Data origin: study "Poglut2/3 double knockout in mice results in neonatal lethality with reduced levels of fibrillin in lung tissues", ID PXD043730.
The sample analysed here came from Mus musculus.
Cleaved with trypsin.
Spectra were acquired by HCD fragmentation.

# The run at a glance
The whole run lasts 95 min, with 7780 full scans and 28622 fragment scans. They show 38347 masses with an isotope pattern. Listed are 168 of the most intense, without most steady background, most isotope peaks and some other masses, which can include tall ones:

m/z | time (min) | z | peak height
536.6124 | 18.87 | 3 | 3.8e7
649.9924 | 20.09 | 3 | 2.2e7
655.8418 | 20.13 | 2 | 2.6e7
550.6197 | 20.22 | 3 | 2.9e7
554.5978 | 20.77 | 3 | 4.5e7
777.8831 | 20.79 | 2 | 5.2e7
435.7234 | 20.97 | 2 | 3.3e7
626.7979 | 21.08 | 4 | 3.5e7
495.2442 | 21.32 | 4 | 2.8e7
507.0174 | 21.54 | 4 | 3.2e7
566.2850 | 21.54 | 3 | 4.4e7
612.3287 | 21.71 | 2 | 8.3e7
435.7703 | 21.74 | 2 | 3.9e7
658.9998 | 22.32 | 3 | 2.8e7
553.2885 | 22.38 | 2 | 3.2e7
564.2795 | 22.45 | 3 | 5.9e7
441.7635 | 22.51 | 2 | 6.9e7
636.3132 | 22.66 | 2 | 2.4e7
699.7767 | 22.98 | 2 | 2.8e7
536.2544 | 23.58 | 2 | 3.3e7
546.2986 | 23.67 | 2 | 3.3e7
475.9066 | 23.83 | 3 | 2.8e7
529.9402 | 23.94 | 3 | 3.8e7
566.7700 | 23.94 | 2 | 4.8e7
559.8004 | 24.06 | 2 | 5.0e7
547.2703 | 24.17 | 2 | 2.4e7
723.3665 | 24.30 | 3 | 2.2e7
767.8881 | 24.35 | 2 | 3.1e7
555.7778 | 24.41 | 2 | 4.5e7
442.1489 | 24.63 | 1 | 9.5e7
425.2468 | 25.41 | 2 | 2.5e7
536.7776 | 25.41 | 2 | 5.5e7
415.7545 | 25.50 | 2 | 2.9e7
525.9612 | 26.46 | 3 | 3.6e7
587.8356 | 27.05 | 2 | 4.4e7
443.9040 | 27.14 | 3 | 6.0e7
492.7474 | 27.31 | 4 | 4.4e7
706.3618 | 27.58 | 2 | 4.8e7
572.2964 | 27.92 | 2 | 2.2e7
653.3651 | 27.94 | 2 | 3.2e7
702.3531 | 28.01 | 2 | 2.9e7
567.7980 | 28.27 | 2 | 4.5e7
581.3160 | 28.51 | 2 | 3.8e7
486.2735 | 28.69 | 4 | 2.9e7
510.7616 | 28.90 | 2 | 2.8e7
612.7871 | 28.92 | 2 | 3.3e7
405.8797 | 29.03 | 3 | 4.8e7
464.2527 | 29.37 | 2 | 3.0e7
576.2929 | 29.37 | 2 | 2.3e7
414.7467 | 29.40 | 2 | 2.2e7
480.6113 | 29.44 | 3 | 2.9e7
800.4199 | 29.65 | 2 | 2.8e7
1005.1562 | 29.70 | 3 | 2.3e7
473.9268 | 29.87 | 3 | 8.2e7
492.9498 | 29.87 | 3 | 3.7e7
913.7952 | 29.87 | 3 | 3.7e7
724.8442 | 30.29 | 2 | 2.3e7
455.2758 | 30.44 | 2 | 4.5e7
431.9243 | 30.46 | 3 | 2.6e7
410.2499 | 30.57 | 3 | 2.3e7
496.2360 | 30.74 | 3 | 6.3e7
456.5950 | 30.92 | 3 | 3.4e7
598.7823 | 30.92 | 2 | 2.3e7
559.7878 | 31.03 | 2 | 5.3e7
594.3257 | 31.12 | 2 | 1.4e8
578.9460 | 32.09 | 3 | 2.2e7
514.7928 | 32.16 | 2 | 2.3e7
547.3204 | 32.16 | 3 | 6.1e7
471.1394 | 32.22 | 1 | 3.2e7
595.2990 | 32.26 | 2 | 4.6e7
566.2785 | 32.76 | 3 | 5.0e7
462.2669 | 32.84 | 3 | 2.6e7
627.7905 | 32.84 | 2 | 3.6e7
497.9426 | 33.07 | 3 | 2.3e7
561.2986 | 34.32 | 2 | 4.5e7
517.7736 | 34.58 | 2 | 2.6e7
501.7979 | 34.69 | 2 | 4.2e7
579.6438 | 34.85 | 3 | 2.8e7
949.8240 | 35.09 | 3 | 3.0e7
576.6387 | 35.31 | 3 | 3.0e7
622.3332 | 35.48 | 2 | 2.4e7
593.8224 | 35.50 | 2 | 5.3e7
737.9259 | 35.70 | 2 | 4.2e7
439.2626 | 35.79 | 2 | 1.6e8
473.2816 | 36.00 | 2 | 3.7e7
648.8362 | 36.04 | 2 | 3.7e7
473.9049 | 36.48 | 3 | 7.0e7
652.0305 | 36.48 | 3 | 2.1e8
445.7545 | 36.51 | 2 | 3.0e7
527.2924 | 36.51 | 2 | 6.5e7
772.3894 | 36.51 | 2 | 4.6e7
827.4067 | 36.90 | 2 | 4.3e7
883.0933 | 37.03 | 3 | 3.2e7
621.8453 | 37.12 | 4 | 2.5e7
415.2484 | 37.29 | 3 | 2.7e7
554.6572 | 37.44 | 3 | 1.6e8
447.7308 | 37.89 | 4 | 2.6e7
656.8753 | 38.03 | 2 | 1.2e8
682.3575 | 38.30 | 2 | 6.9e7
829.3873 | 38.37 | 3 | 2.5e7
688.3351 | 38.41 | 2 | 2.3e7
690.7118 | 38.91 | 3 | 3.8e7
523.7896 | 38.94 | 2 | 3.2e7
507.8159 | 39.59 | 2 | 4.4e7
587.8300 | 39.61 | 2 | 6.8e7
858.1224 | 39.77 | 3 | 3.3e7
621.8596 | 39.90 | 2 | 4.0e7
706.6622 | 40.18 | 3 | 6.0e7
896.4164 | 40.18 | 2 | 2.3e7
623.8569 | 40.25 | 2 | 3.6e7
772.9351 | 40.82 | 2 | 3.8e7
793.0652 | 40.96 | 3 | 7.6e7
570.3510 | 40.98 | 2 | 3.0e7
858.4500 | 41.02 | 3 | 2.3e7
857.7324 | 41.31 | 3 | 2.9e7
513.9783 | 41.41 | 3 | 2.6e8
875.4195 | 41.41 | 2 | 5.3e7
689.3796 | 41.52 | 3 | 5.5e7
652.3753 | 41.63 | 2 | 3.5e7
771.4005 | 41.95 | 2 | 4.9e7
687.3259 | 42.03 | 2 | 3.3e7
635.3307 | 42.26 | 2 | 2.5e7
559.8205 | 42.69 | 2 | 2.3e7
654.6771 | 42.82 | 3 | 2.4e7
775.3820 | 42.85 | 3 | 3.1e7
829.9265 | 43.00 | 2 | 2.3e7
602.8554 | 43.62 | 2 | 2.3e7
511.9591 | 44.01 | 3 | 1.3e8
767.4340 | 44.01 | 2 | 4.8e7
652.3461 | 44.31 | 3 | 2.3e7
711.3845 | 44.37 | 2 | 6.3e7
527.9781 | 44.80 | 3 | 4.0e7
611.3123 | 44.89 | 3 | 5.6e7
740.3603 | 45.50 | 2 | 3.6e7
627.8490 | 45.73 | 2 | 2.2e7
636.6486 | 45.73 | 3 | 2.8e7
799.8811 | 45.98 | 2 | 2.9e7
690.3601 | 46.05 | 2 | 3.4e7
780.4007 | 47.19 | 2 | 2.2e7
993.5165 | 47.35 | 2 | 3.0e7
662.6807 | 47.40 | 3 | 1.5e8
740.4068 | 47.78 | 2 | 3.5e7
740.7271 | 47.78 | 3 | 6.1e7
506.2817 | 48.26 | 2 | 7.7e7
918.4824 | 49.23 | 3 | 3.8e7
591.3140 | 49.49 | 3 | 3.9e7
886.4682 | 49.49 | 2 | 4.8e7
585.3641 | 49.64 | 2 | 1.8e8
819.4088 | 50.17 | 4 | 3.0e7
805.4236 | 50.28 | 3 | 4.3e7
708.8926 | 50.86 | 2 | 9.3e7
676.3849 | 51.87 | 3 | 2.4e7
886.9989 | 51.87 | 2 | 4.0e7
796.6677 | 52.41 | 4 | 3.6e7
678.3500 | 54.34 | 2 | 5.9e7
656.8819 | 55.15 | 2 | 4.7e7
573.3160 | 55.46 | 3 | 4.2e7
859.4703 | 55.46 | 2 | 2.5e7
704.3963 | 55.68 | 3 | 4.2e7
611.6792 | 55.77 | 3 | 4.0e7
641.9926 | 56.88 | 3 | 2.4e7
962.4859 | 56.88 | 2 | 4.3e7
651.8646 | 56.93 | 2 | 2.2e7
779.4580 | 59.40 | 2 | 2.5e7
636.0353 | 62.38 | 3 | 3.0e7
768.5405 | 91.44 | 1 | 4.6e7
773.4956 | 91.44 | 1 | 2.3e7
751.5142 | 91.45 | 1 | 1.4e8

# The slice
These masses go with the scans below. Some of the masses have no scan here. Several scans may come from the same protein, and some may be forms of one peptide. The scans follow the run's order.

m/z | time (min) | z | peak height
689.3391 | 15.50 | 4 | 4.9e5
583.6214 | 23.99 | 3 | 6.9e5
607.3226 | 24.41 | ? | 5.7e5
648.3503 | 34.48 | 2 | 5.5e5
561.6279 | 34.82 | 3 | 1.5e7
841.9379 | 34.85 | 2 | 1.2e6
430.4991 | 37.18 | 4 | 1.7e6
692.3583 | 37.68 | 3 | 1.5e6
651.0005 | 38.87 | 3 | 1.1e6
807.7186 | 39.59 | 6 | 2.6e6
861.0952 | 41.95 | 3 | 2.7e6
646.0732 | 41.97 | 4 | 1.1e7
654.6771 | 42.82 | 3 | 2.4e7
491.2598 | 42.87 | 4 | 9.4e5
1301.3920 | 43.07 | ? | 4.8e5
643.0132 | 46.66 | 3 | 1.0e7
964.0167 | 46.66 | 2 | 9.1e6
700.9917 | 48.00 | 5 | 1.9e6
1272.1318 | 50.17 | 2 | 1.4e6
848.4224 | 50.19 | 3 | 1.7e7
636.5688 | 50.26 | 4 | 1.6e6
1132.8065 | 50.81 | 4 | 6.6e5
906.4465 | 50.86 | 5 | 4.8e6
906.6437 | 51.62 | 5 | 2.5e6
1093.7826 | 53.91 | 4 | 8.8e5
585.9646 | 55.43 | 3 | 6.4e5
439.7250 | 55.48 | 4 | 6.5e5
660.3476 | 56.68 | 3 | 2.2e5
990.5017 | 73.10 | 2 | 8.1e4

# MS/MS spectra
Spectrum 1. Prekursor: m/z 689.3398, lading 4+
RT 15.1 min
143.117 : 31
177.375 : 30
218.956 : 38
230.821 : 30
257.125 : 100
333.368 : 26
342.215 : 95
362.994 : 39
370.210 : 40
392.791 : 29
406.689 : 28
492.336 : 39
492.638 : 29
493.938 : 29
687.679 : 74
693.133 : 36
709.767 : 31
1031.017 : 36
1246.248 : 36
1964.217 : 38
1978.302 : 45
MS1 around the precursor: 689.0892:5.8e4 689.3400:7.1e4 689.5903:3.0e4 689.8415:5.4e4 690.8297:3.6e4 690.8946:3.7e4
Assignment: not identified

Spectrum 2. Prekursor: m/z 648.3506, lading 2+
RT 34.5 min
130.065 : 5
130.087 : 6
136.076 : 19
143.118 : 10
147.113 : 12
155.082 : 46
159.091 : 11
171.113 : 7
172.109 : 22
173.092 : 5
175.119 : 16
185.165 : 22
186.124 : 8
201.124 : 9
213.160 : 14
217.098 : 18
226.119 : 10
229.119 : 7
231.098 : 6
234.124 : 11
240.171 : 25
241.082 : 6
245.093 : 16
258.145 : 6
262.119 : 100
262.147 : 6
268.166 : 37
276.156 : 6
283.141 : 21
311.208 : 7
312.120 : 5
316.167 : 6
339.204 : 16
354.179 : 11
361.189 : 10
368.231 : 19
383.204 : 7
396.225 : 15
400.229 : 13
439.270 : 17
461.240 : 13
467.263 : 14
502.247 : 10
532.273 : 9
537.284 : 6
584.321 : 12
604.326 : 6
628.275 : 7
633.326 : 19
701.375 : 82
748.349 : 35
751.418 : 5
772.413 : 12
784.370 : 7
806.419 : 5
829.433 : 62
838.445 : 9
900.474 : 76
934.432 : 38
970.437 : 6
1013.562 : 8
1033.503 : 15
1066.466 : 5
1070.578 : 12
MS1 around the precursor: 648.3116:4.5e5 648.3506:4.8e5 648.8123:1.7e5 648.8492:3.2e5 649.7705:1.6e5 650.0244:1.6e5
Assignment: AAPVQGADPARSR (95%)
From: Uncharacterized protein (Fgfbp3, Q9CST8)
Peak assignments: 701.375 [y6], 829.433 [y8], 439.270 [a5], 339.204 [b4], 175.119 [y1], 467.263 [b5], 772.413 [y7], 311.208 [a4], 262.147 [y2]
Likely co-fragmented peptide: FNVWDTAGQEK, charge 2, m/z 647.81; its peaks: 147.113 [y1], 262.119 [b2], 276.156 [y2], 361.189 [b3], 461.240 [y4], 532.273 [y5], 633.326 [y6], 748.349 [y7], 934.432 [y8], 1033.503 [y9]

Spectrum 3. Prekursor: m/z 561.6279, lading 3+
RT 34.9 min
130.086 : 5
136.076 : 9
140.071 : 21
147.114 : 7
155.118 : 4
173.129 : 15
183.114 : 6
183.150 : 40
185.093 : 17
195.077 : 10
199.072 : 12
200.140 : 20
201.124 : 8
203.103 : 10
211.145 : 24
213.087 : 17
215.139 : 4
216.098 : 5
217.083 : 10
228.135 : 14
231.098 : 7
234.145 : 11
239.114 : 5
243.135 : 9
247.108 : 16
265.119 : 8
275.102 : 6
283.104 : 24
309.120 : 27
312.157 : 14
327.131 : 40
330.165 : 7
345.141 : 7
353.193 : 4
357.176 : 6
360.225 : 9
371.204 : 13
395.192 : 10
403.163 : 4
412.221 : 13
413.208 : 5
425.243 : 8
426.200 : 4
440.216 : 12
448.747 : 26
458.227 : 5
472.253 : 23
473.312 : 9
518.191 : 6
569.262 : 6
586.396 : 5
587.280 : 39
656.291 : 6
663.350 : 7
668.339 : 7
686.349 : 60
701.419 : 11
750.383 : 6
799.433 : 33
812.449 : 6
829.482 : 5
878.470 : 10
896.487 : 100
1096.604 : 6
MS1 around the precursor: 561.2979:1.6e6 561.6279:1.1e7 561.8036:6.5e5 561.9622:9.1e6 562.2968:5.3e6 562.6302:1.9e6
Assignment: ETNLESLPLVDTHSK (99%)
From: Vimentin (Vim, P20152)
Peak assignments: 896.487 [y8], 686.349 [y6], 183.150 [int LP-CO], 327.131 [b3-H2O], 587.280 [y5], 799.433 [y7], 448.747 [y8++], 211.145 [int LP], 472.253 [y4], 200.140 [int NL-CO], 213.087 [b2-H2O], 173.129 [int SL-CO], 228.135 [int NL], 312.157 [int LES-H2O], 371.204 [y3], 199.072 [int ES-H2O], 440.216 [b4-H2O], 234.145 [y2], 217.083 [int ES], 878.470 [y8-H2O], 203.103 [a2], 243.135 [int LE], 425.243 [int PLVD], 201.124 [int SL], 147.114 [y1], 330.165 [int LES], 668.339 [y6-H2O], 663.350 [int PLVDTH], 231.098 [b2], 345.141 [b3], 569.262 [b5-H2O], 183.114 [int SL-H2O], 656.291 [b6-H2O], 357.176 [int NLE], 216.098 [int TN], 130.086 [y1-NH3], 458.227 [b4], 239.114 [int TH], 353.193 [y3-H2O], 215.139 [int LE-CO]
Likely co-fragmented peptide: EYQDLLNVK, charge 2, m/z 561.30; its peaks: 360.225 [y3], 473.312 [y4], 586.396 [y5], 701.419 [y6], 829.482 [y7]

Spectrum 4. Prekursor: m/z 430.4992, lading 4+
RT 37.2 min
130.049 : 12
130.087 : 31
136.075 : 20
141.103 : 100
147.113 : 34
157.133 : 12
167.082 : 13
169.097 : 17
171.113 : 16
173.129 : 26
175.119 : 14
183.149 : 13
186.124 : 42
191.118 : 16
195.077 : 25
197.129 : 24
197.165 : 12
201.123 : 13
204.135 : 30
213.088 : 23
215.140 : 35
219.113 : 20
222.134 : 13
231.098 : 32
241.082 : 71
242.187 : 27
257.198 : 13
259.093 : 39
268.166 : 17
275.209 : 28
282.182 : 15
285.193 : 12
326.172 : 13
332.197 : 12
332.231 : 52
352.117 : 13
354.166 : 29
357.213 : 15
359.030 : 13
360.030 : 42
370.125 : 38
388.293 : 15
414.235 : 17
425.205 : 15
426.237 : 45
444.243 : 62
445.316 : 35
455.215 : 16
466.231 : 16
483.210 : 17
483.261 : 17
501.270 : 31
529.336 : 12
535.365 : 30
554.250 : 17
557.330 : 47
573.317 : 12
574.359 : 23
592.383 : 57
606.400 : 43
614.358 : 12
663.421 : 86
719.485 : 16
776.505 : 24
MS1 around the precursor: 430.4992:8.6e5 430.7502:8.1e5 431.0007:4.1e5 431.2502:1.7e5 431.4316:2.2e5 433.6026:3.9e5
Assignment: (cam)-KVESLQEEIAFLKK (55%); or K(cam)VESLQEEIAFLKK (35%)
From: Vimentin (Vim, P20152)
Peak assignments (first sequence): 426.237 [prec-NH3++++], 606.400 [y5], 186.124 [b1], 147.113 [y1], 501.270 [b4], 130.087 [y1-NH3], 535.365 [y4], 275.209 [y2], 414.235 [b3], 483.261 [b4-H2O], 268.166 [b2-NH3], 719.485 [y6], 388.293 [y3], 257.198 [a2], 285.193 [b2], 332.197 [int IAF], 614.358 [b5]

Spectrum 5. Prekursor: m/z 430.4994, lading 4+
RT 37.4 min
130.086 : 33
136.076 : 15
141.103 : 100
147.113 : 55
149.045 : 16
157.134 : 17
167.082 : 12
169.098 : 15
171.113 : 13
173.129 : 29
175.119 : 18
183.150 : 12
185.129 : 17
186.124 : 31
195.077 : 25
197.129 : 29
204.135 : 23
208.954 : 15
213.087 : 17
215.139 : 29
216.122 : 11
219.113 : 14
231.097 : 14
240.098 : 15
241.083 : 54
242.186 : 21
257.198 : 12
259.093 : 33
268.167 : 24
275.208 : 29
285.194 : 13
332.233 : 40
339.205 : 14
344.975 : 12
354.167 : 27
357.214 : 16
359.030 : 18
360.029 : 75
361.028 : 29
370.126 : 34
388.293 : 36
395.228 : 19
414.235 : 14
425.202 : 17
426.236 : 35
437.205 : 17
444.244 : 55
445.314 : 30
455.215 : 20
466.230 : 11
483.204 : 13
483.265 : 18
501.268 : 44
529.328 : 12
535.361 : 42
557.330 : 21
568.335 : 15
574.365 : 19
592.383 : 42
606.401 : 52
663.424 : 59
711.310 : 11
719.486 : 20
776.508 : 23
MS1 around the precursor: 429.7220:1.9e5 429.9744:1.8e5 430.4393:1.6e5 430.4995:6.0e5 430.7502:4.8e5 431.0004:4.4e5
Assignment: (cam)-KVESLQEEIAFLKK (70%); or K(cam)VESLQEEIAFLKK (15%)
From: Vimentin (Vim, P20152)
Peak assignments (first sequence): 147.113 [y1], 606.401 [y5], 501.268 [b4], 535.361 [y4], 388.293 [y3], 130.086 [y1-NH3], 186.124 [b1], 275.208 [y2], 268.167 [b2-NH3], 719.486 [y6], 414.235 [b3], 285.194 [b2], 257.198 [a2]

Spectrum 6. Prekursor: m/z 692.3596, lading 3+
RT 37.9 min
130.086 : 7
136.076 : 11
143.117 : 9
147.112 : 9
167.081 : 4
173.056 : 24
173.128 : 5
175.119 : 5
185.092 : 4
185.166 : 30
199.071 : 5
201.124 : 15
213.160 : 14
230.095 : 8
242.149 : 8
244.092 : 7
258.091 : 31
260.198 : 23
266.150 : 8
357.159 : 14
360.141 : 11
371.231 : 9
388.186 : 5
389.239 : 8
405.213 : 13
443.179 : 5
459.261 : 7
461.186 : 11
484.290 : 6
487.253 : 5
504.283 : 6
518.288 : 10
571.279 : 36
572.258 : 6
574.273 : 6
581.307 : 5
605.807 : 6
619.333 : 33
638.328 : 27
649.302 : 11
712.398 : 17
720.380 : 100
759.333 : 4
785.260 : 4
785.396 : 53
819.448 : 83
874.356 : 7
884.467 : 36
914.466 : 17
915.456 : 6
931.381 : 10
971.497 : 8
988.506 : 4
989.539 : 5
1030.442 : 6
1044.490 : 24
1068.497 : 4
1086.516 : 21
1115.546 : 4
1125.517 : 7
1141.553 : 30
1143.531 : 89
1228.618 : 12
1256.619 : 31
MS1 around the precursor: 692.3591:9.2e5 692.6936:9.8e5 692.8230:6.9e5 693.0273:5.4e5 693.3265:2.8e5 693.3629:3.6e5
Assignment: IVDRIDSDGDGLVTTEELK (99%)
From: Reticulocalbin-1 (Rcn1, Q05186)
Peak assignments: 720.380 [y6], 1143.531 [b11], 819.448 [y7], 619.333 [y5], 1256.619 [b12], 185.166 [a2], 173.056 [int DG], 260.198 [y2], 1086.516 [b10], 712.398 [b6], 914.466 [b8], 201.124 [int VT], 213.160 [b2], 1228.618 [a12], 461.186 [int TTEE], 360.141 [int TEE], 518.288 [y4], 371.231 [y3-H2O], 147.112 [y1], 971.497 [b9], 389.239 [y3], 1125.517 [b11-H2O], 130.086 [y1-NH3], 572.258 [b11++], 484.290 [b4], 173.128 [int VT-CO], 989.539 [y9], 581.307 [y11++], 1068.497 [b10-H2O]

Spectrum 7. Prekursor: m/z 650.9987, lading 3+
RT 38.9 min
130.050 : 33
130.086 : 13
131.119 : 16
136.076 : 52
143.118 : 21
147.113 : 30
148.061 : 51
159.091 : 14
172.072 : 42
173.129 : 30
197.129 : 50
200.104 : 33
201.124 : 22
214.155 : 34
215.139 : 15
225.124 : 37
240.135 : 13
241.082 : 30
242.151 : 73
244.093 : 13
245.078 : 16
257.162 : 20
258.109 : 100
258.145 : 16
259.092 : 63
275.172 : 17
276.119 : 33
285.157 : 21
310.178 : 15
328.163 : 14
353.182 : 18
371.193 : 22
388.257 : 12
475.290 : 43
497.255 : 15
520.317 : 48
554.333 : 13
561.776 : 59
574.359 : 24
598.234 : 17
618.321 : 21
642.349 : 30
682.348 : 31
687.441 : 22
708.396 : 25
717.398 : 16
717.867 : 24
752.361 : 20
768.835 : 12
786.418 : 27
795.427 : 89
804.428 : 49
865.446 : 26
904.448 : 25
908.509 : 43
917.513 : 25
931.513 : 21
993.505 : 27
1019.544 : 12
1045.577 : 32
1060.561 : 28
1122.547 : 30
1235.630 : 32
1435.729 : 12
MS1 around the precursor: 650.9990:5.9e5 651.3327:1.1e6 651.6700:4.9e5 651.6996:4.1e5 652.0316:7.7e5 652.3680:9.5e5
Assignment: KLHDEEIQELQAQIQE (99%)
From: Vimentin (Vim, P20152)
Peak assignments: 258.109 [y2-H2O], 259.092 [y2-NH3], 561.776 [b9++], 148.061 [y1], 276.119 [y2], 130.050 [y1-H2O], 1235.630 [b10], 682.348 [b11++], 1122.547 [b9], 993.505 [b8], 865.446 [b7], 717.867 [b12++], 371.193 [y3-H2O], 618.321 [b10++], 752.361 [b6], 497.255 [b8++], 328.163 [int QAQ]

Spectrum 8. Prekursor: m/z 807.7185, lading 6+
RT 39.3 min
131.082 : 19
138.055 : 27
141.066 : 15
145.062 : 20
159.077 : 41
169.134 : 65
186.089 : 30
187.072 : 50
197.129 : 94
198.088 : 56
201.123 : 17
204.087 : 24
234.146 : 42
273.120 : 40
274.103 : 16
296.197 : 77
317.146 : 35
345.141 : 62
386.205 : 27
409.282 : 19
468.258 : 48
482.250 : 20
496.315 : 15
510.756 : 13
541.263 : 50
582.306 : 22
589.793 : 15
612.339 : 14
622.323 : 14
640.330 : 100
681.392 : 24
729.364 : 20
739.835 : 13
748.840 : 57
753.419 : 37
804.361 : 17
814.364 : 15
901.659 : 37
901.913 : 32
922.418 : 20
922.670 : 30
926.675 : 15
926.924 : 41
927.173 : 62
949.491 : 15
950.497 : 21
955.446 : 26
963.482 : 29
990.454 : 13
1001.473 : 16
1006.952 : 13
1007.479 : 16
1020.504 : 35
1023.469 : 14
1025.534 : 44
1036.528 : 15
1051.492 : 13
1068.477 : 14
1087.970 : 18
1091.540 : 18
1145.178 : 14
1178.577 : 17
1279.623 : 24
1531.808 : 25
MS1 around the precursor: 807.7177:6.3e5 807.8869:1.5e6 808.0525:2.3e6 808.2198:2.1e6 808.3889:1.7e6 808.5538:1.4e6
Assignment: not identified

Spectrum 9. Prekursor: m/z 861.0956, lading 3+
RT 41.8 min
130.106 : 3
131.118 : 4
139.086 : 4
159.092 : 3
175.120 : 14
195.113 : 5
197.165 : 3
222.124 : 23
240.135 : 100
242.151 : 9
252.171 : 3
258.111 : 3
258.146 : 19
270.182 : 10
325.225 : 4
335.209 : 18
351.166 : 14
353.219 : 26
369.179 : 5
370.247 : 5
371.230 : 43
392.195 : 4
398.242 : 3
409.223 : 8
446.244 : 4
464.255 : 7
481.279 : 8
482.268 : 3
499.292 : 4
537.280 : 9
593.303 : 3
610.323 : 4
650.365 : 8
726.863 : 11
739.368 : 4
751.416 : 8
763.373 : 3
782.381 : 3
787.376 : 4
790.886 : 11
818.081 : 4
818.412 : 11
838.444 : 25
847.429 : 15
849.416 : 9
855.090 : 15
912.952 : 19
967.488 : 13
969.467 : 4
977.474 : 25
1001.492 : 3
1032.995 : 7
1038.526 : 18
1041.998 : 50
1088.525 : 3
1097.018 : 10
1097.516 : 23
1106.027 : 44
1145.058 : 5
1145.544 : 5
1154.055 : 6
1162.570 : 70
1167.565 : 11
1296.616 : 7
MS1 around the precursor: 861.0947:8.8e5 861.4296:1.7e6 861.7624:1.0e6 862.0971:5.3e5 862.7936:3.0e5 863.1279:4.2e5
Assignment: EKLQEEMLQREEAESTLQSFR (99%)
From: Vimentin (Vim, P20152)
Peak assignments: 240.135 [b2-H2O], 1162.570 [y19++], 1041.998 [y17++], 1106.027 [y18++], 371.230 [b3], 353.219 [b3-H2O], 977.474 [y16++], 838.444 [y7], 1097.516 [y18-NH3++], 912.952 [y15++], 258.146 [b2], 1038.526 [y9], 855.090 [prec-H2O+++], 847.429 [y14++], 175.120 [y1], 967.488 [y8], 1167.565 [y10], 790.886 [y13++], 726.863 [y12++], 1097.018 [y18-H2O++], 537.280 [y4], 242.151 [int LQ], 650.365 [y5], 751.416 [y6], 481.279 [b4-H2O], 409.223 [y3], 1032.995 [y17-H2O++], 1296.616 [y11], 1154.055 [y19-NH3++], 370.247 [int KLQ], 499.292 [b4], 392.195 [y3-NH3], 610.323 [b5-H2O], 739.368 [b6-H2O], 818.081 [y20+++], 482.268 [b4-NH3], 1001.492 [b8], 258.111 [int QE], 763.373 [b12-H2O++], 782.381 [y13-NH3++]

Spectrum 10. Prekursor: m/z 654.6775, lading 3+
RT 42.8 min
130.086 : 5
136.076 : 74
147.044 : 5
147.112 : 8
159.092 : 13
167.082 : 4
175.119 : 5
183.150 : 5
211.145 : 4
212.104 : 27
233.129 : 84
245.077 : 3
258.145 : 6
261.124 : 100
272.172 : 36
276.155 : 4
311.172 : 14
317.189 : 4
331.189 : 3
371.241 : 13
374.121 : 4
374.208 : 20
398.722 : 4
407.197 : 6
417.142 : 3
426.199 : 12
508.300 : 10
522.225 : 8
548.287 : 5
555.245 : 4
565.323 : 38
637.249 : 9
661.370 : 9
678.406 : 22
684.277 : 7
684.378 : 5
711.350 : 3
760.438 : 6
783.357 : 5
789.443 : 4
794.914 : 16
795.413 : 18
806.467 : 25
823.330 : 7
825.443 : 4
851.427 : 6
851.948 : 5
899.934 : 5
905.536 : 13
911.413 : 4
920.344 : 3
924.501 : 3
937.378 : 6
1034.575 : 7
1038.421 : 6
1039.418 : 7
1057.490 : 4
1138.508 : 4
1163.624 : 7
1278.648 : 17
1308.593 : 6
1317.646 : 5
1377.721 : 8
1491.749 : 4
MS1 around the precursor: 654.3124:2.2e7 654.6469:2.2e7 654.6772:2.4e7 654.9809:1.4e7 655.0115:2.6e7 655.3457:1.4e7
Assignment: PYLPNVDEEVQIGHVPR (99%)
From: Fibronectin (Fn1, P11276)
Peak assignments: 261.124 [b2], 233.129 [a2], 136.076 [immonium Y], 565.323 [y5], 272.172 [y2], 212.104 [int PN], 806.467 [y7], 678.406 [y6], 374.208 [b3], 795.413 [y14++ M+1], 1278.648 [y11], 794.914 [y14++], 311.172 [int PNV], 905.536 [y8], 371.241 [y3], 426.199 [int PNVD], 508.300 [y4], 1377.721 [y12], 1163.624 [y10], 1034.575 [y9], 175.119 [y1], 183.150 [int LP-CO], 684.378 [b6], 911.413 [b8-NH3], 1491.749 [y13], 1057.490 [b9], 555.245 [int PNVDE], 789.443 [y7-NH3], 211.145 [int LP], 374.121 [int DEE], 245.077 [int DE], 331.189 [y6-NH3++]

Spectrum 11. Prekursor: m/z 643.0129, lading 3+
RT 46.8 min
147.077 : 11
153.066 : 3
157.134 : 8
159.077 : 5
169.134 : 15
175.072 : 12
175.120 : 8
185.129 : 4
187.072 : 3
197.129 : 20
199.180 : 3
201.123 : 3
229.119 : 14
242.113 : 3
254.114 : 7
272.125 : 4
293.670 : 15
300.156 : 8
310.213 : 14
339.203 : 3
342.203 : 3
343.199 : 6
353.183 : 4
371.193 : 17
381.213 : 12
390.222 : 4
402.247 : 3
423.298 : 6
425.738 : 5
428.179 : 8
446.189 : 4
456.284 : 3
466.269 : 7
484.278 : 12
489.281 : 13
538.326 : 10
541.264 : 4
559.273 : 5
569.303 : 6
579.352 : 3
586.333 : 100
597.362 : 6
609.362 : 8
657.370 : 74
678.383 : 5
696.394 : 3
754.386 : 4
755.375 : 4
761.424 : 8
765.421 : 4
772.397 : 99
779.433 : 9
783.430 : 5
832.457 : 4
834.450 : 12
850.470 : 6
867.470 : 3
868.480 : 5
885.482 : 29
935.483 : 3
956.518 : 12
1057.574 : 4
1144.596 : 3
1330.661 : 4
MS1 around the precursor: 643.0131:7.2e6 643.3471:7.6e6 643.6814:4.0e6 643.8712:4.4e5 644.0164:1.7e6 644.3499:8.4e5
Assignment: SSPVIIDASTAIDAPSNLR (99%)
From: Fibronectin (Fn1, P11276)
Peak assignments: 586.333 [y5], 772.397 [y7], 657.370 [y6], 885.482 [y8], 197.129 [int PV], 371.193 [b4], 293.670 [y5++], 169.134 [int PV-CO], 310.213 [int PVI], 229.119 [int ID], 489.281 [y4], 956.518 [y9], 484.278 [b5], 175.072 [b2], 147.077 [a2], 538.326 [int PVIID], 300.156 [int IDA], 157.134 [int AI-CO], 175.120 [y1], 609.362 [int PVIIDA], 254.114 [b3-H2O], 466.269 [b5-H2O], 569.303 [y5-NH3], 423.298 [int PVII], 343.199 [a4], 597.362 [b6], 783.430 [b8], 159.077 [int AS], 1057.574 [y10], 272.125 [b3], 754.386 [y7-H2O], 353.183 [b4-H2O], 755.375 [y7-NH3], 1330.661 [y13], 765.421 [b8-H2O], 185.129 [int AI], 187.072 [int DA], 867.470 [y8-H2O], 1144.596 [y11], 201.123 [int ID-CO], 579.352 [b6-H2O], 402.247 [y3], 456.284 [a5], 342.203 [int IID]

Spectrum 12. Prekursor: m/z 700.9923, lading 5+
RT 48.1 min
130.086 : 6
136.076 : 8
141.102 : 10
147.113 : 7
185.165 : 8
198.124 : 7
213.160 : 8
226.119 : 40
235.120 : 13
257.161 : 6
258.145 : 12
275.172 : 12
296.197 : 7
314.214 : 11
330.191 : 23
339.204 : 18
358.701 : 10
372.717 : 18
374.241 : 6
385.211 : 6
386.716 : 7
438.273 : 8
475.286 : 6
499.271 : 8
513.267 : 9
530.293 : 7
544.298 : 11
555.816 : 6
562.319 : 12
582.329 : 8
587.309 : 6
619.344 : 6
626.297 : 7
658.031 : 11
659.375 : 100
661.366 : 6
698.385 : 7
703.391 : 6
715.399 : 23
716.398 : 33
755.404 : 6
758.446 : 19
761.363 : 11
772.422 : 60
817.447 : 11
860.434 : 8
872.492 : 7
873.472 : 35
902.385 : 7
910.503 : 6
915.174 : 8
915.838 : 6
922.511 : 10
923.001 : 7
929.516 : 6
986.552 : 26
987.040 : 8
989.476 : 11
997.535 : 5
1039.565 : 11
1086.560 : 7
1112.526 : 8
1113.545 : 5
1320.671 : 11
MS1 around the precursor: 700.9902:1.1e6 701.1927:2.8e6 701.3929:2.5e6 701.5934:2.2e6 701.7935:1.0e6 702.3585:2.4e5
Assignment: (cam)-KKTDELPQLVTLPHPNLHGPEILDVPSTVQK (65%)
From: Fibronectin (Fn1, P11276), if the peptide is right
Peak assignments: 659.375 [y6], 772.422 [b6], 226.119 [int PQ], 873.472 [y8], 986.552 [y9], 330.191 [y6++], 758.446 [y7], 339.204 [int LPQ], 235.120 [int PH], 562.319 [y5], 258.145 [b6+++], 275.172 [y2], 1039.565 [y19++], 314.214 [b2], 922.511 [y17++], 513.267 [b4-NH3], 499.271 [b8++], 915.174 [b24+++], 213.160 [int LV], 185.165 [int LV-CO], 438.273 [int PQLV], 530.293 [b4], 386.716 [b6++], 147.113 [y1], 198.124 [int PQ-CO], 475.286 [y4], 661.366 [b17+++], 555.816 [b9++], 755.404 [b6-NH3], 257.161 [y2-H2O], 385.211 [int VPST], 910.503 [y25+++], 130.086 [y1-NH3], 374.241 [y3], 997.535 [b8]

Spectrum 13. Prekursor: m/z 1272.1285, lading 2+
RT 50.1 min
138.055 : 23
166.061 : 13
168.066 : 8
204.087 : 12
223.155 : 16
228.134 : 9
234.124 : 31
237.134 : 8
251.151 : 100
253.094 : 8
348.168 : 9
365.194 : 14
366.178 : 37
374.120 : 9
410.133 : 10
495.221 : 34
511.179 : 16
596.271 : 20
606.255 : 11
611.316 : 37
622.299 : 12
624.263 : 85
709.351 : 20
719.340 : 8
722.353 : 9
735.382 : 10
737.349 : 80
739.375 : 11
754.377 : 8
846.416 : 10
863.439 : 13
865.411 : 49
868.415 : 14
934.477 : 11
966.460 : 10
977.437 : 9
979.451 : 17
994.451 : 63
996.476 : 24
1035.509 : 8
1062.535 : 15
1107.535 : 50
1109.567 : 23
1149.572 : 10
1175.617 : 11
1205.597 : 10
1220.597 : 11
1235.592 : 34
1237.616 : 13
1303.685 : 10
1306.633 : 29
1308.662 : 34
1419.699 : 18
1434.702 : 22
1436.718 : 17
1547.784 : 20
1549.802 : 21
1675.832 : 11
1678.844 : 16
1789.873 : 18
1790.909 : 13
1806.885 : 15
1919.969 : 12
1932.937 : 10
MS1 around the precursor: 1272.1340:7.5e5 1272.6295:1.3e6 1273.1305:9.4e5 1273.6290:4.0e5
Assignment: LHDEEIQELQAQIQEQHVQID (99%)
From: Vimentin (Vim, P20152)
Peak assignments: 251.151 [b2], 624.263 [b5], 737.349 [b6], 994.451 [b8], 1107.535 [b9], 865.411 [b7], 611.316 [y5], 366.178 [b3], 495.221 [b4], 1308.662 [y11], 1235.592 [b10], 1306.633 [b11], 996.476 [y8], 1109.567 [y9], 1434.702 [b12], 1549.802 [y13], 1547.784 [b13], 709.351 [a6], 596.271 [a5], 1419.699 [y12-NH3], 1789.873 [y15-NH3], 979.451 [y8-NH3], 1436.718 [y12], 1678.844 [y14], 223.155 [a2], 511.179 [int HDEE], 365.194 [int QHV], 868.415 [y7], 1237.616 [y10], 606.255 [b5-H2O], 1220.597 [y10-NH3], 1675.832 [b14], 739.375 [y6], 1932.937 [b16], 1205.597 [b20++], 966.460 [a8], 722.353 [y6-NH3], 348.168 [b3-H2O], 228.134 [int VQ], 374.120 [int DEE], 719.340 [b6-H2O], 1035.509 [b17++], 253.094 [int HD], 237.134 [int HV]

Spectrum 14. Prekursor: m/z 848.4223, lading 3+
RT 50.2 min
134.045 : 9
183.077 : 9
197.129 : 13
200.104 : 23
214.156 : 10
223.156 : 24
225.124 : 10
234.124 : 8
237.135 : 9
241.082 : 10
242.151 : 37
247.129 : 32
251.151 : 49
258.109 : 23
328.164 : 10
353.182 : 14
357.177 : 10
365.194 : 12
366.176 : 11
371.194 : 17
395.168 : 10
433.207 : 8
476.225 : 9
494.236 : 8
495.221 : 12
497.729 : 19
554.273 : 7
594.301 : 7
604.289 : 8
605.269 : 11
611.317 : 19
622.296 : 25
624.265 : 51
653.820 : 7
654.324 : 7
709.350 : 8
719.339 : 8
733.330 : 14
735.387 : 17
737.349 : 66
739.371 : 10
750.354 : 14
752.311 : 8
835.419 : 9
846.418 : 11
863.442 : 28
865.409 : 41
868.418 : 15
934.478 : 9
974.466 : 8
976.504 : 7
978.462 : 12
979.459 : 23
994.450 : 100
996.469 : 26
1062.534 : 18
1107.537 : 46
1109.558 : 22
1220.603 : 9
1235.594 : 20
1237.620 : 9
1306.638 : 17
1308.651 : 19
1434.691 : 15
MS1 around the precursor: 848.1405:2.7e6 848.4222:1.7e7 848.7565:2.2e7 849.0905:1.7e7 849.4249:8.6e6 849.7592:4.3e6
Same neutral mass as scan 13, in a different charge state and at about the same time. Recurring here: scan 13's b12, y5, y6, y7, y8, y9, y10 and y11.
Assignment: LHDEEIQELQAQIQEQHVQID (99%)
From: Vimentin (Vim, P20152)
Peak assignments: 994.450 [b8], 737.349 [b6], 624.265 [b5], 251.151 [b2], 1107.537 [b9], 865.409 [b7], 242.151 [int IQ], 247.129 [y2], 996.469 [y8], 223.156 [a2], 200.104 [int QA], 258.109 [int QE], 979.459 [y8-NH3], 1109.558 [y9], 1235.594 [b10], 497.729 [b8++], 611.317 [y5], 1308.651 [y11], 371.194 [int EIQ], 1306.638 [b11], 868.418 [y7], 1434.691 [b12], 353.182 [int EIQ-H2O], 365.194 [int QHV], 978.462 [y8-H2O], 495.221 [b4], 366.176 [b3], 395.168 [int EQH], 328.164 [int QAQ], 357.177 [y3-H2O], 214.156 [int IQ-CO], 739.371 [y6], 1237.620 [y10], 1220.603 [y10-NH3], 134.045 [y1], 237.135 [int HV], 494.236 [int EQHV], 719.339 [b6-H2O], 709.350 [a6], 433.207 [b7++], 654.324 [b11++ M+1], 653.820 [b11++], 554.273 [b9++]

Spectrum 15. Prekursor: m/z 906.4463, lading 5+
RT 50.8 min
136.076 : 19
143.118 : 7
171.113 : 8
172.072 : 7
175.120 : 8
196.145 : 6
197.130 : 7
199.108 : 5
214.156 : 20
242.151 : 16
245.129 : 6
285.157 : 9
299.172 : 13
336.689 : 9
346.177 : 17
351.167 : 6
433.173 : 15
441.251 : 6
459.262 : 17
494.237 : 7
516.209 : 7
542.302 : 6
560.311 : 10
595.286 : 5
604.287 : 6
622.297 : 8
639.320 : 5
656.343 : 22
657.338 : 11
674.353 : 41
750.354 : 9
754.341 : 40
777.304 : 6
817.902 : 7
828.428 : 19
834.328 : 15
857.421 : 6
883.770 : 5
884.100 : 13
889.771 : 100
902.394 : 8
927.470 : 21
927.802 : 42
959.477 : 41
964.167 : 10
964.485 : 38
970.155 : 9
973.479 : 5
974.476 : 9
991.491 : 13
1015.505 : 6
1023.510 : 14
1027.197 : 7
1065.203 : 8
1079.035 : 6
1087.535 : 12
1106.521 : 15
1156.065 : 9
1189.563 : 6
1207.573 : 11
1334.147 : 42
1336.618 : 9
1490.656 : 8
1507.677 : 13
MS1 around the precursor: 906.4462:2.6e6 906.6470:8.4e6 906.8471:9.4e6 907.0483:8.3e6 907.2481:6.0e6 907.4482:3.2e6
Assignment: TPFITNPGYDTENGIQLPGTTHQQPSVGQQMIFEEHGFRR (60%); or PTFITNPGYDTENGIQLPGTTHQQPSVGQQMIFEEHGFRR (40%)
From: Fibronectin (Fn1, P11276), if the peptide is right
Peak assignments (first sequence): 889.771 [y23+++], 1334.147 [y23++], 927.802 [y24+++ M+1], 959.477 [y16++], 674.353 [b6], 656.343 [b6-H2O], 927.470 [y24+++], 214.156 [int IQ-CO], 828.428 [b8], 136.076 [immonium Y], 346.177 [b3], 459.262 [b4], 242.151 [int IQ], 433.173 [int PGYD], 1106.521 [b10], 1023.510 [y17++], 991.491 [b9], 299.172 [int GIQ], 1507.677 [b14], 1087.535 [y18++], 1207.573 [b11], 560.311 [b5], 285.157 [int NGI], 1156.065 [y19++], 336.689 [y5++], 970.155 [y25+++], 1336.618 [b12], 171.113 [a2], 175.120 [y1], 1490.656 [b14-NH3], 622.297 [int PGTTHQ], 817.902 [y13++], 494.237 [int PGTTH], 172.072 [int NG], 542.302 [b5-H2O], 441.251 [b4-H2O], 857.421 [y22+++], 1189.563 [b11-H2O], 245.129 [int PF], 199.108 [b2], 973.479 [b9-H2O]

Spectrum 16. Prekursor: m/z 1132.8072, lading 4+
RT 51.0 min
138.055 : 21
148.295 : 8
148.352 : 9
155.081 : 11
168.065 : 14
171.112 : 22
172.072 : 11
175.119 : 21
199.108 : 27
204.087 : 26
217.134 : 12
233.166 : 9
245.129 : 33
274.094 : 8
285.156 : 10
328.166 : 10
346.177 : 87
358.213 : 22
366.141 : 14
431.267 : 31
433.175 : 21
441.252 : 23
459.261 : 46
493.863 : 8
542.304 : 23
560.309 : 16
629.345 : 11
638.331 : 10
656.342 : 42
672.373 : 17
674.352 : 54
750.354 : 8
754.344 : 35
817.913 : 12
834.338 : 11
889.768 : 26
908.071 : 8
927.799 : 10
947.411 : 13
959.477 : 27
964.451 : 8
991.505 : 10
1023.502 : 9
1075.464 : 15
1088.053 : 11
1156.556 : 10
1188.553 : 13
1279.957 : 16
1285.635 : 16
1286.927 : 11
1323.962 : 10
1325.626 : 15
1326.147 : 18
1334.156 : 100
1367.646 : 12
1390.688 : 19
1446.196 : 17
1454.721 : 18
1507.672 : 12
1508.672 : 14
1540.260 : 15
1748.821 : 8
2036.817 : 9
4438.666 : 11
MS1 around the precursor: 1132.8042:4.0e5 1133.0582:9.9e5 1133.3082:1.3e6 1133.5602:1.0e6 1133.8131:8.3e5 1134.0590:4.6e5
Assignment: TPFITNPGYDTENGIQLPGTTHQQPSVGQQMIFEEHGFRR (75%); or PTFITNPGYDTENGIQLPGTTHQQPSVGQQMIFEEHGFRR (10%)
From: Fibronectin (Fn1, P11276), if the peptide is right
Peak assignments (first sequence): 1334.156 [y23++], 346.177 [b3], 674.352 [b6], 459.261 [b4], 656.342 [b6-H2O], 245.129 [int PF], 431.267 [a4], 199.108 [b2], 959.477 [y16++], 889.768 [y23+++], 441.252 [b4-H2O], 542.304 [b5-H2O], 171.112 [a2], 358.213 [int PFI], 433.175 [int PGYD], 175.119 [y1], 1390.688 [y24++], 1454.721 [y25++], 672.373 [y5], 1446.196 [y25-NH3++], 1285.635 [y22++], 560.309 [b5], 1325.626 [y23-NH3++], 1540.260 [b29++], 1508.672 [b14 M+1], 217.134 [int PF-CO], 1507.672 [b14], 155.081 [int PG], 172.072 [int NG], 328.166 [b3-H2O], 285.156 [int NGI], 1023.502 [y17++], 1748.821 [b16]

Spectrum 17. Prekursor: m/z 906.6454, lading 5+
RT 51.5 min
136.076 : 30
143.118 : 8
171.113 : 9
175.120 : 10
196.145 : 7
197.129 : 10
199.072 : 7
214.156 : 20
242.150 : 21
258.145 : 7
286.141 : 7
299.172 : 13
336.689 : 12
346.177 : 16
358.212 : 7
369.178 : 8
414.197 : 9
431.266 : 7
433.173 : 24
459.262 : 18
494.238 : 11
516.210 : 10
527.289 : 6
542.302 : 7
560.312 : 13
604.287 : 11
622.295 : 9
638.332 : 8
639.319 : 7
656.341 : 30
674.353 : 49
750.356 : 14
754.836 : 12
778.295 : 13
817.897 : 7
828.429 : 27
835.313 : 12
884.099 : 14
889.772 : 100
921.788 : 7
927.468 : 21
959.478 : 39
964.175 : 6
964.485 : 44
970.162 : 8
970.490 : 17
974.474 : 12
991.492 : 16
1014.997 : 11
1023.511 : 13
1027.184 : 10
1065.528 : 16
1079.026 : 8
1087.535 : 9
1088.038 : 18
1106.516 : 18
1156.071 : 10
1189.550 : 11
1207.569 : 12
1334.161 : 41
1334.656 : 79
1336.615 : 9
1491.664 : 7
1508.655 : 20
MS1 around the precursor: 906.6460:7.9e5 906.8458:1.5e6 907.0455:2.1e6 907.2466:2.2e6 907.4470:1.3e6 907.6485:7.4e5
Assignment: TPFITNPGYDTEN(deam)GIQLPGTTHQQPSVGQQMIFEEHGFRR (40%); or PTFITNPGYDTEN(deam)GIQLPGTTHQQPSVGQQMIFEEHGFRR (30%); or TPFITNPGYDTENGIQLPGTTHQQPSVGQQMIFEEHGFRR as its M+1 isotope (25%)
From: Fibronectin (Fn1, P11276), if the peptide is right
Peak assignments (first sequence): 889.772 [y23+++], 1334.656 [y23++ M+1], 674.353 [b6], 1334.161 [y23++], 959.478 [y16++], 136.076 [immonium Y], 656.341 [b6-H2O], 828.429 [b8], 433.173 [int PGYD], 927.468 [y24+++], 242.150 [int IQ], 1508.655 [b14], 214.156 [int IQ-CO], 459.262 [b4], 1106.516 [b10], 1088.038 [y18++ M+1], 970.490 [y25+++ M+1], 991.492 [b9], 346.177 [b3], 560.312 [b5], 299.172 [int GIQ], 1023.511 [y17++], 1207.569 [b11], 974.474 [b9-NH3], 336.689 [y5++], 1014.997 [y17-NH3++], 1189.550 [b11-H2O], 494.238 [int PGTTH], 175.120 [y1], 1156.071 [y19++], 414.197 [int N(deam)GIQ], 1087.535 [y18++], 171.113 [a2], 1336.615 [b12], 622.295 [int PGTTHQ], 970.162 [y25+++], 1079.026 [y18-NH3++], 542.302 [b5-H2O], 431.266 [a4], 286.141 [int N(deam)GI], 817.897 [y13++], 358.212 [int PFI]

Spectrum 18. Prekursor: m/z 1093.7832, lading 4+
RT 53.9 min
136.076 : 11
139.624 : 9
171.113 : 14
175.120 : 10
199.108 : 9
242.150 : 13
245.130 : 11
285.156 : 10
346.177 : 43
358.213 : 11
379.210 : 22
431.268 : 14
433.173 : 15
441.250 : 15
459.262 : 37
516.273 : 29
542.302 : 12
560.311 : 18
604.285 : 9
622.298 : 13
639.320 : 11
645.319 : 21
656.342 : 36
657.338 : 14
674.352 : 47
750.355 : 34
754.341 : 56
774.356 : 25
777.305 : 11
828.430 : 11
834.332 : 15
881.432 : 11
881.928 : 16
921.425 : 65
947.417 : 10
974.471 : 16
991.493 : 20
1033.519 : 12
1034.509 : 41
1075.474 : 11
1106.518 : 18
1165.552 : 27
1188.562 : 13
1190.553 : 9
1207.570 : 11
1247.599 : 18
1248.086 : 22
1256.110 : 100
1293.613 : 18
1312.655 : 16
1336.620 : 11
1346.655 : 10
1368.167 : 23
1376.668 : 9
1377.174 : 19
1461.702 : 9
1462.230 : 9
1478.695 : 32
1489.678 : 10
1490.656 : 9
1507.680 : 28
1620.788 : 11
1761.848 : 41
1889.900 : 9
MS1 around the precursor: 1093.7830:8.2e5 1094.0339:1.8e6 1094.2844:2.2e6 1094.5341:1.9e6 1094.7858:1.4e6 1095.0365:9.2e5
Assignment: TPFITNPGYDTENGIQLPGTTHQQPSVGQQMIFEEHGFR (60%); or PTFITNPGYDTENGIQLPGTTHQQPSVGQQMIFEEHGFR (40%)
From: Fibronectin (Fn1, P11276), if the peptide is right
Peak assignments (first sequence): 1256.110 [y22++], 921.425 [y7], 674.352 [b6], 346.177 [b3], 1034.509 [y8], 1761.848 [y15], 459.262 [b4], 656.342 [b6-H2O], 1478.695 [y12], 516.273 [y4], 1507.680 [b14], 1165.552 [y9], 774.356 [y6], 1368.167 [y24-NH3++], 379.210 [y3], 645.319 [y5], 991.493 [b9], 1377.174 [y24++ M+1], 560.311 [b5], 1293.613 [y10], 1247.599 [y22-NH3++], 1106.518 [b10], 1312.655 [y23++], 974.471 [b9-NH3], 881.928 [y15++ M+1], 433.173 [int PGYD], 441.250 [b4-H2O], 171.113 [a2], 431.268 [a4], 242.150 [int IQ], 622.298 [int PGTTHQ], 542.302 [b5-H2O], 245.130 [int PF], 828.430 [b8], 358.213 [int PFI], 881.432 [y15++], 1336.620 [b12], 136.076 [immonium Y], 1207.570 [b11], 285.156 [int NGI], 175.120 [y1], 1489.678 [b14-H2O], 1490.656 [b14-NH3], 1889.900 [y16], 1376.668 [y24++], 199.108 [b2], 1190.553 [b11-NH3]

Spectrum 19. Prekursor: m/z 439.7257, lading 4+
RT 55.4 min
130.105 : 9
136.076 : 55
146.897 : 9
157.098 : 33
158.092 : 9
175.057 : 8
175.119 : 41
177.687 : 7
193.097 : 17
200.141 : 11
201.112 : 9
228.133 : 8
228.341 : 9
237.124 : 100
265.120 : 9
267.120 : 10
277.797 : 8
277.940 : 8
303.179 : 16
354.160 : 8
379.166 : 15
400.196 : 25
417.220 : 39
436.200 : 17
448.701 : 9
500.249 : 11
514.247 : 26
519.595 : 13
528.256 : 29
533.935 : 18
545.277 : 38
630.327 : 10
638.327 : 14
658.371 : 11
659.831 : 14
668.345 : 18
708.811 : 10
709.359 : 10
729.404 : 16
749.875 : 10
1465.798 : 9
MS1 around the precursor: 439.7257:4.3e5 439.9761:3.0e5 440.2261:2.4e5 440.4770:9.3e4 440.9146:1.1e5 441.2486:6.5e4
Assignment: GVTYNIIVEALQNQR, carrying a calcium ion in place of two protons (+37.947 Da) at an undetermined site (90%)
From: Fibronectin (Fn1, P11276)
Peak assignments: 237.124 [int TY-CO], 136.076 [immonium Y], 175.119 [y1], 417.220 [y3], 545.277 [y4], 157.098 [b2], 528.256 [y4-NH3], 400.196 [y3-NH3], 668.345 [y11++], 303.179 [y2], 729.404 [y6], 379.166 [int TYN], 659.831 [y11-NH3++], 658.371 [y5], 200.141 [int NI-CO], 749.875 [y12++], 630.327 [b6-H2O], 448.701 [y7++], 265.120 [int TY], 158.092 [y1-NH3], 228.133 [int NI]

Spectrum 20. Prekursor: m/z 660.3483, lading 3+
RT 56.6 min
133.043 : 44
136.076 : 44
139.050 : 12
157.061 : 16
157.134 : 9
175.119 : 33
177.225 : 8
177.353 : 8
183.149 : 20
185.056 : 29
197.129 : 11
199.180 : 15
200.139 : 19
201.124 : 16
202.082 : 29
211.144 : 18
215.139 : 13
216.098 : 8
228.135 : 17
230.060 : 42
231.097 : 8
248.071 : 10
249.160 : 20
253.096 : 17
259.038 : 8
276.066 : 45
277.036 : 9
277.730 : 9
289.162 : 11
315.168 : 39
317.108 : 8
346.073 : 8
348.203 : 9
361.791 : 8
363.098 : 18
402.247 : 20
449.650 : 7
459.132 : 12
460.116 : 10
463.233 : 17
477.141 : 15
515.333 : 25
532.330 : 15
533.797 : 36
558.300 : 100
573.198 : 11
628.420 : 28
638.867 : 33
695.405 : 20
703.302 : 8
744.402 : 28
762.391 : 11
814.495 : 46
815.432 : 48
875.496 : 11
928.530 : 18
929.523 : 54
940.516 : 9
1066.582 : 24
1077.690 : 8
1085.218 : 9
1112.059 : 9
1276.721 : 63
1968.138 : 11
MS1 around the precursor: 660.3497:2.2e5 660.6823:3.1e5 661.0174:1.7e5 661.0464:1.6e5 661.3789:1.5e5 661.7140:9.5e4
Assignment: C(cam)DSNILPLHDWLILNR (99%)
From: Leucine-rich repeat-containing protein 15 (Lrrc15, Q80X72)
Peak assignments: 1276.721 [y10], 929.523 [y7], 814.495 [y6], 276.066 [b2], 133.043 [a1], 315.168 [int SNI], 533.797 [y8++], 175.119 [y1], 638.867 [y10++], 202.082 [int SN], 628.420 [y5], 515.333 [y4], 1066.582 [y8], 695.405 [y11++], 183.149 [int LP-CO], 402.247 [y3], 200.139 [int NI-CO], 363.098 [b3], 211.144 [int LP], 228.135 [int NI], 253.096 [int HD], 463.233 [int PLHD], 477.141 [b4], 459.132 [b4-H2O], 289.162 [y2], 762.391 [int PLHDWL], 573.198 [b5-NH3], 460.116 [b4-NH3], 248.071 [a2], 348.203 [int PLH], 317.108 [int DSN]

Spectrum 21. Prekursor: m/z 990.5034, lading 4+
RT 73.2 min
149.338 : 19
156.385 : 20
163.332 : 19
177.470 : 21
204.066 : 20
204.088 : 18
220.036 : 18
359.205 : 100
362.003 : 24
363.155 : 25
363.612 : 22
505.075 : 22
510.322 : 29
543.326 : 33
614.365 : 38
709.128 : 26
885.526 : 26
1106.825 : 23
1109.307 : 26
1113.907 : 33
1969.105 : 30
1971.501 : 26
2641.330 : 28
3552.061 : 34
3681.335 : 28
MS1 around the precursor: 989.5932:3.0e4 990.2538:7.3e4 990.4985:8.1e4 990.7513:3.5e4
Assignment: VTEELWQAALATLNPNPTDSC(cam)PLYLNC(cam)ATVAALPSR as its M+2 isotope (55%)
From: Probable aminopeptidase NPEPL1 (Npepl1, Q6NSR8), if the peptide is right
Peak assignments: 359.205 [y3], 614.365 [y6], 543.326 [y5], 885.526 [y9]

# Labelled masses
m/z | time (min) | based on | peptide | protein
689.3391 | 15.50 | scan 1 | unknown | -
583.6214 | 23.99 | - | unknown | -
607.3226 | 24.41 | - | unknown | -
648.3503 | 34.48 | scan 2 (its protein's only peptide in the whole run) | AAPVQGADPARSR | Fgfbp3 (rests on one peptide)
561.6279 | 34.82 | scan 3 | ETNLESLPLVDTHSK | Vim
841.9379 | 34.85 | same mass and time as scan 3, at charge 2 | ETNLESLPLVDTHSK | Vim
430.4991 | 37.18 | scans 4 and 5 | (cam)-KVESLQEEIAFLKK (site uncertain) | Vim
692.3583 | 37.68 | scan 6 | IVDRIDSDGDGLVTTEELK | Rcn1
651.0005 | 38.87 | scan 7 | KLHDEEIQELQAQIQE | Vim
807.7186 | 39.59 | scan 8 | unknown | -
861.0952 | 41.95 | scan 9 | EKLQEEMLQREEAESTLQSFR | Vim
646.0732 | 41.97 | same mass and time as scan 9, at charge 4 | EKLQEEMLQREEAESTLQSFR | Vim
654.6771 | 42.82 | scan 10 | PYLPNVDEEVQIGHVPR | Fn1
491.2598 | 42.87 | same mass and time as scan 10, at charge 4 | PYLPNVDEEVQIGHVPR | Fn1
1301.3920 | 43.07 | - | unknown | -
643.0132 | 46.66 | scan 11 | SSPVIIDASTAIDAPSNLR | Fn1
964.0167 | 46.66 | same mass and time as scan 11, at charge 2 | SSPVIIDASTAIDAPSNLR | Fn1
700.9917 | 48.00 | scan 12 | (cam)-KKTDELPQLVTLPHPNLHGPEILDVPSTVQK (uncertain) | Fn1, if the peptide is right
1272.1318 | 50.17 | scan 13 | LHDEEIQELQAQIQEQHVQID | Vim
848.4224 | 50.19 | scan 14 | LHDEEIQELQAQIQEQHVQID | Vim
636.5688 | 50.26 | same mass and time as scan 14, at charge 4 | LHDEEIQELQAQIQEQHVQID | Vim
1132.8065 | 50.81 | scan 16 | TPFITNPGYDTENGIQLPGTTHQQPSVGQQMIFEEHGFRR (uncertain) | Fn1, if the peptide is right
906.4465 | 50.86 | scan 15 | TPFITNPGYDTENGIQLPGTTHQQPSVGQQMIFEEHGFRR (uncertain) | Fn1, if the peptide is right
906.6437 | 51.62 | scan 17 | TPFITNPGYDTEN(deam)GIQLPGTTHQQPSVGQQMIFEEHGFRR (only a guess) | Fn1, if the peptide is right
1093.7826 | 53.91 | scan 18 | TPFITNPGYDTENGIQLPGTTHQQPSVGQQMIFEEHGFR (uncertain) | Fn1, if the peptide is right
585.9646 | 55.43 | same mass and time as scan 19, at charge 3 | GVTYNIIVEALQNQR with a calcium ion in place of two protons (+37.947 Da); the site is not settled | Fn1
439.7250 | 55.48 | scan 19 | GVTYNIIVEALQNQR plus a calcium ion in place of two protons (+37.947 Da), site not determined | Fn1
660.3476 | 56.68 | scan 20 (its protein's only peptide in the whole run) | C(cam)DSNILPLHDWLILNR | Lrrc15 (rests on one peptide)
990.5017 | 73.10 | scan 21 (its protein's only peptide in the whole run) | VTEELWQAALATLNPNPTDSC(cam)PLYLNC(cam)ATVAALPSR as its M+2 isotope (uncertain) | Npepl1, if the peptide is right (rests on one peptide)

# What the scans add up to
- Scans 3, 4, 5, 7, 9, 13 and 14: 5 peptides of Vimentin (Vim, P20152). These scans cover residues 187-207, 223-257 and 425-439 of its 466 residues.
- Scans 10, 11 and 19: 3 peptides of Fibronectin (Fn1, P11276). These scans cover residues 1982-2000, 2165-2181 and 2255-2269 of its 2477 residues. Scans 12, 15, 16, 17 and 18 may belong here too.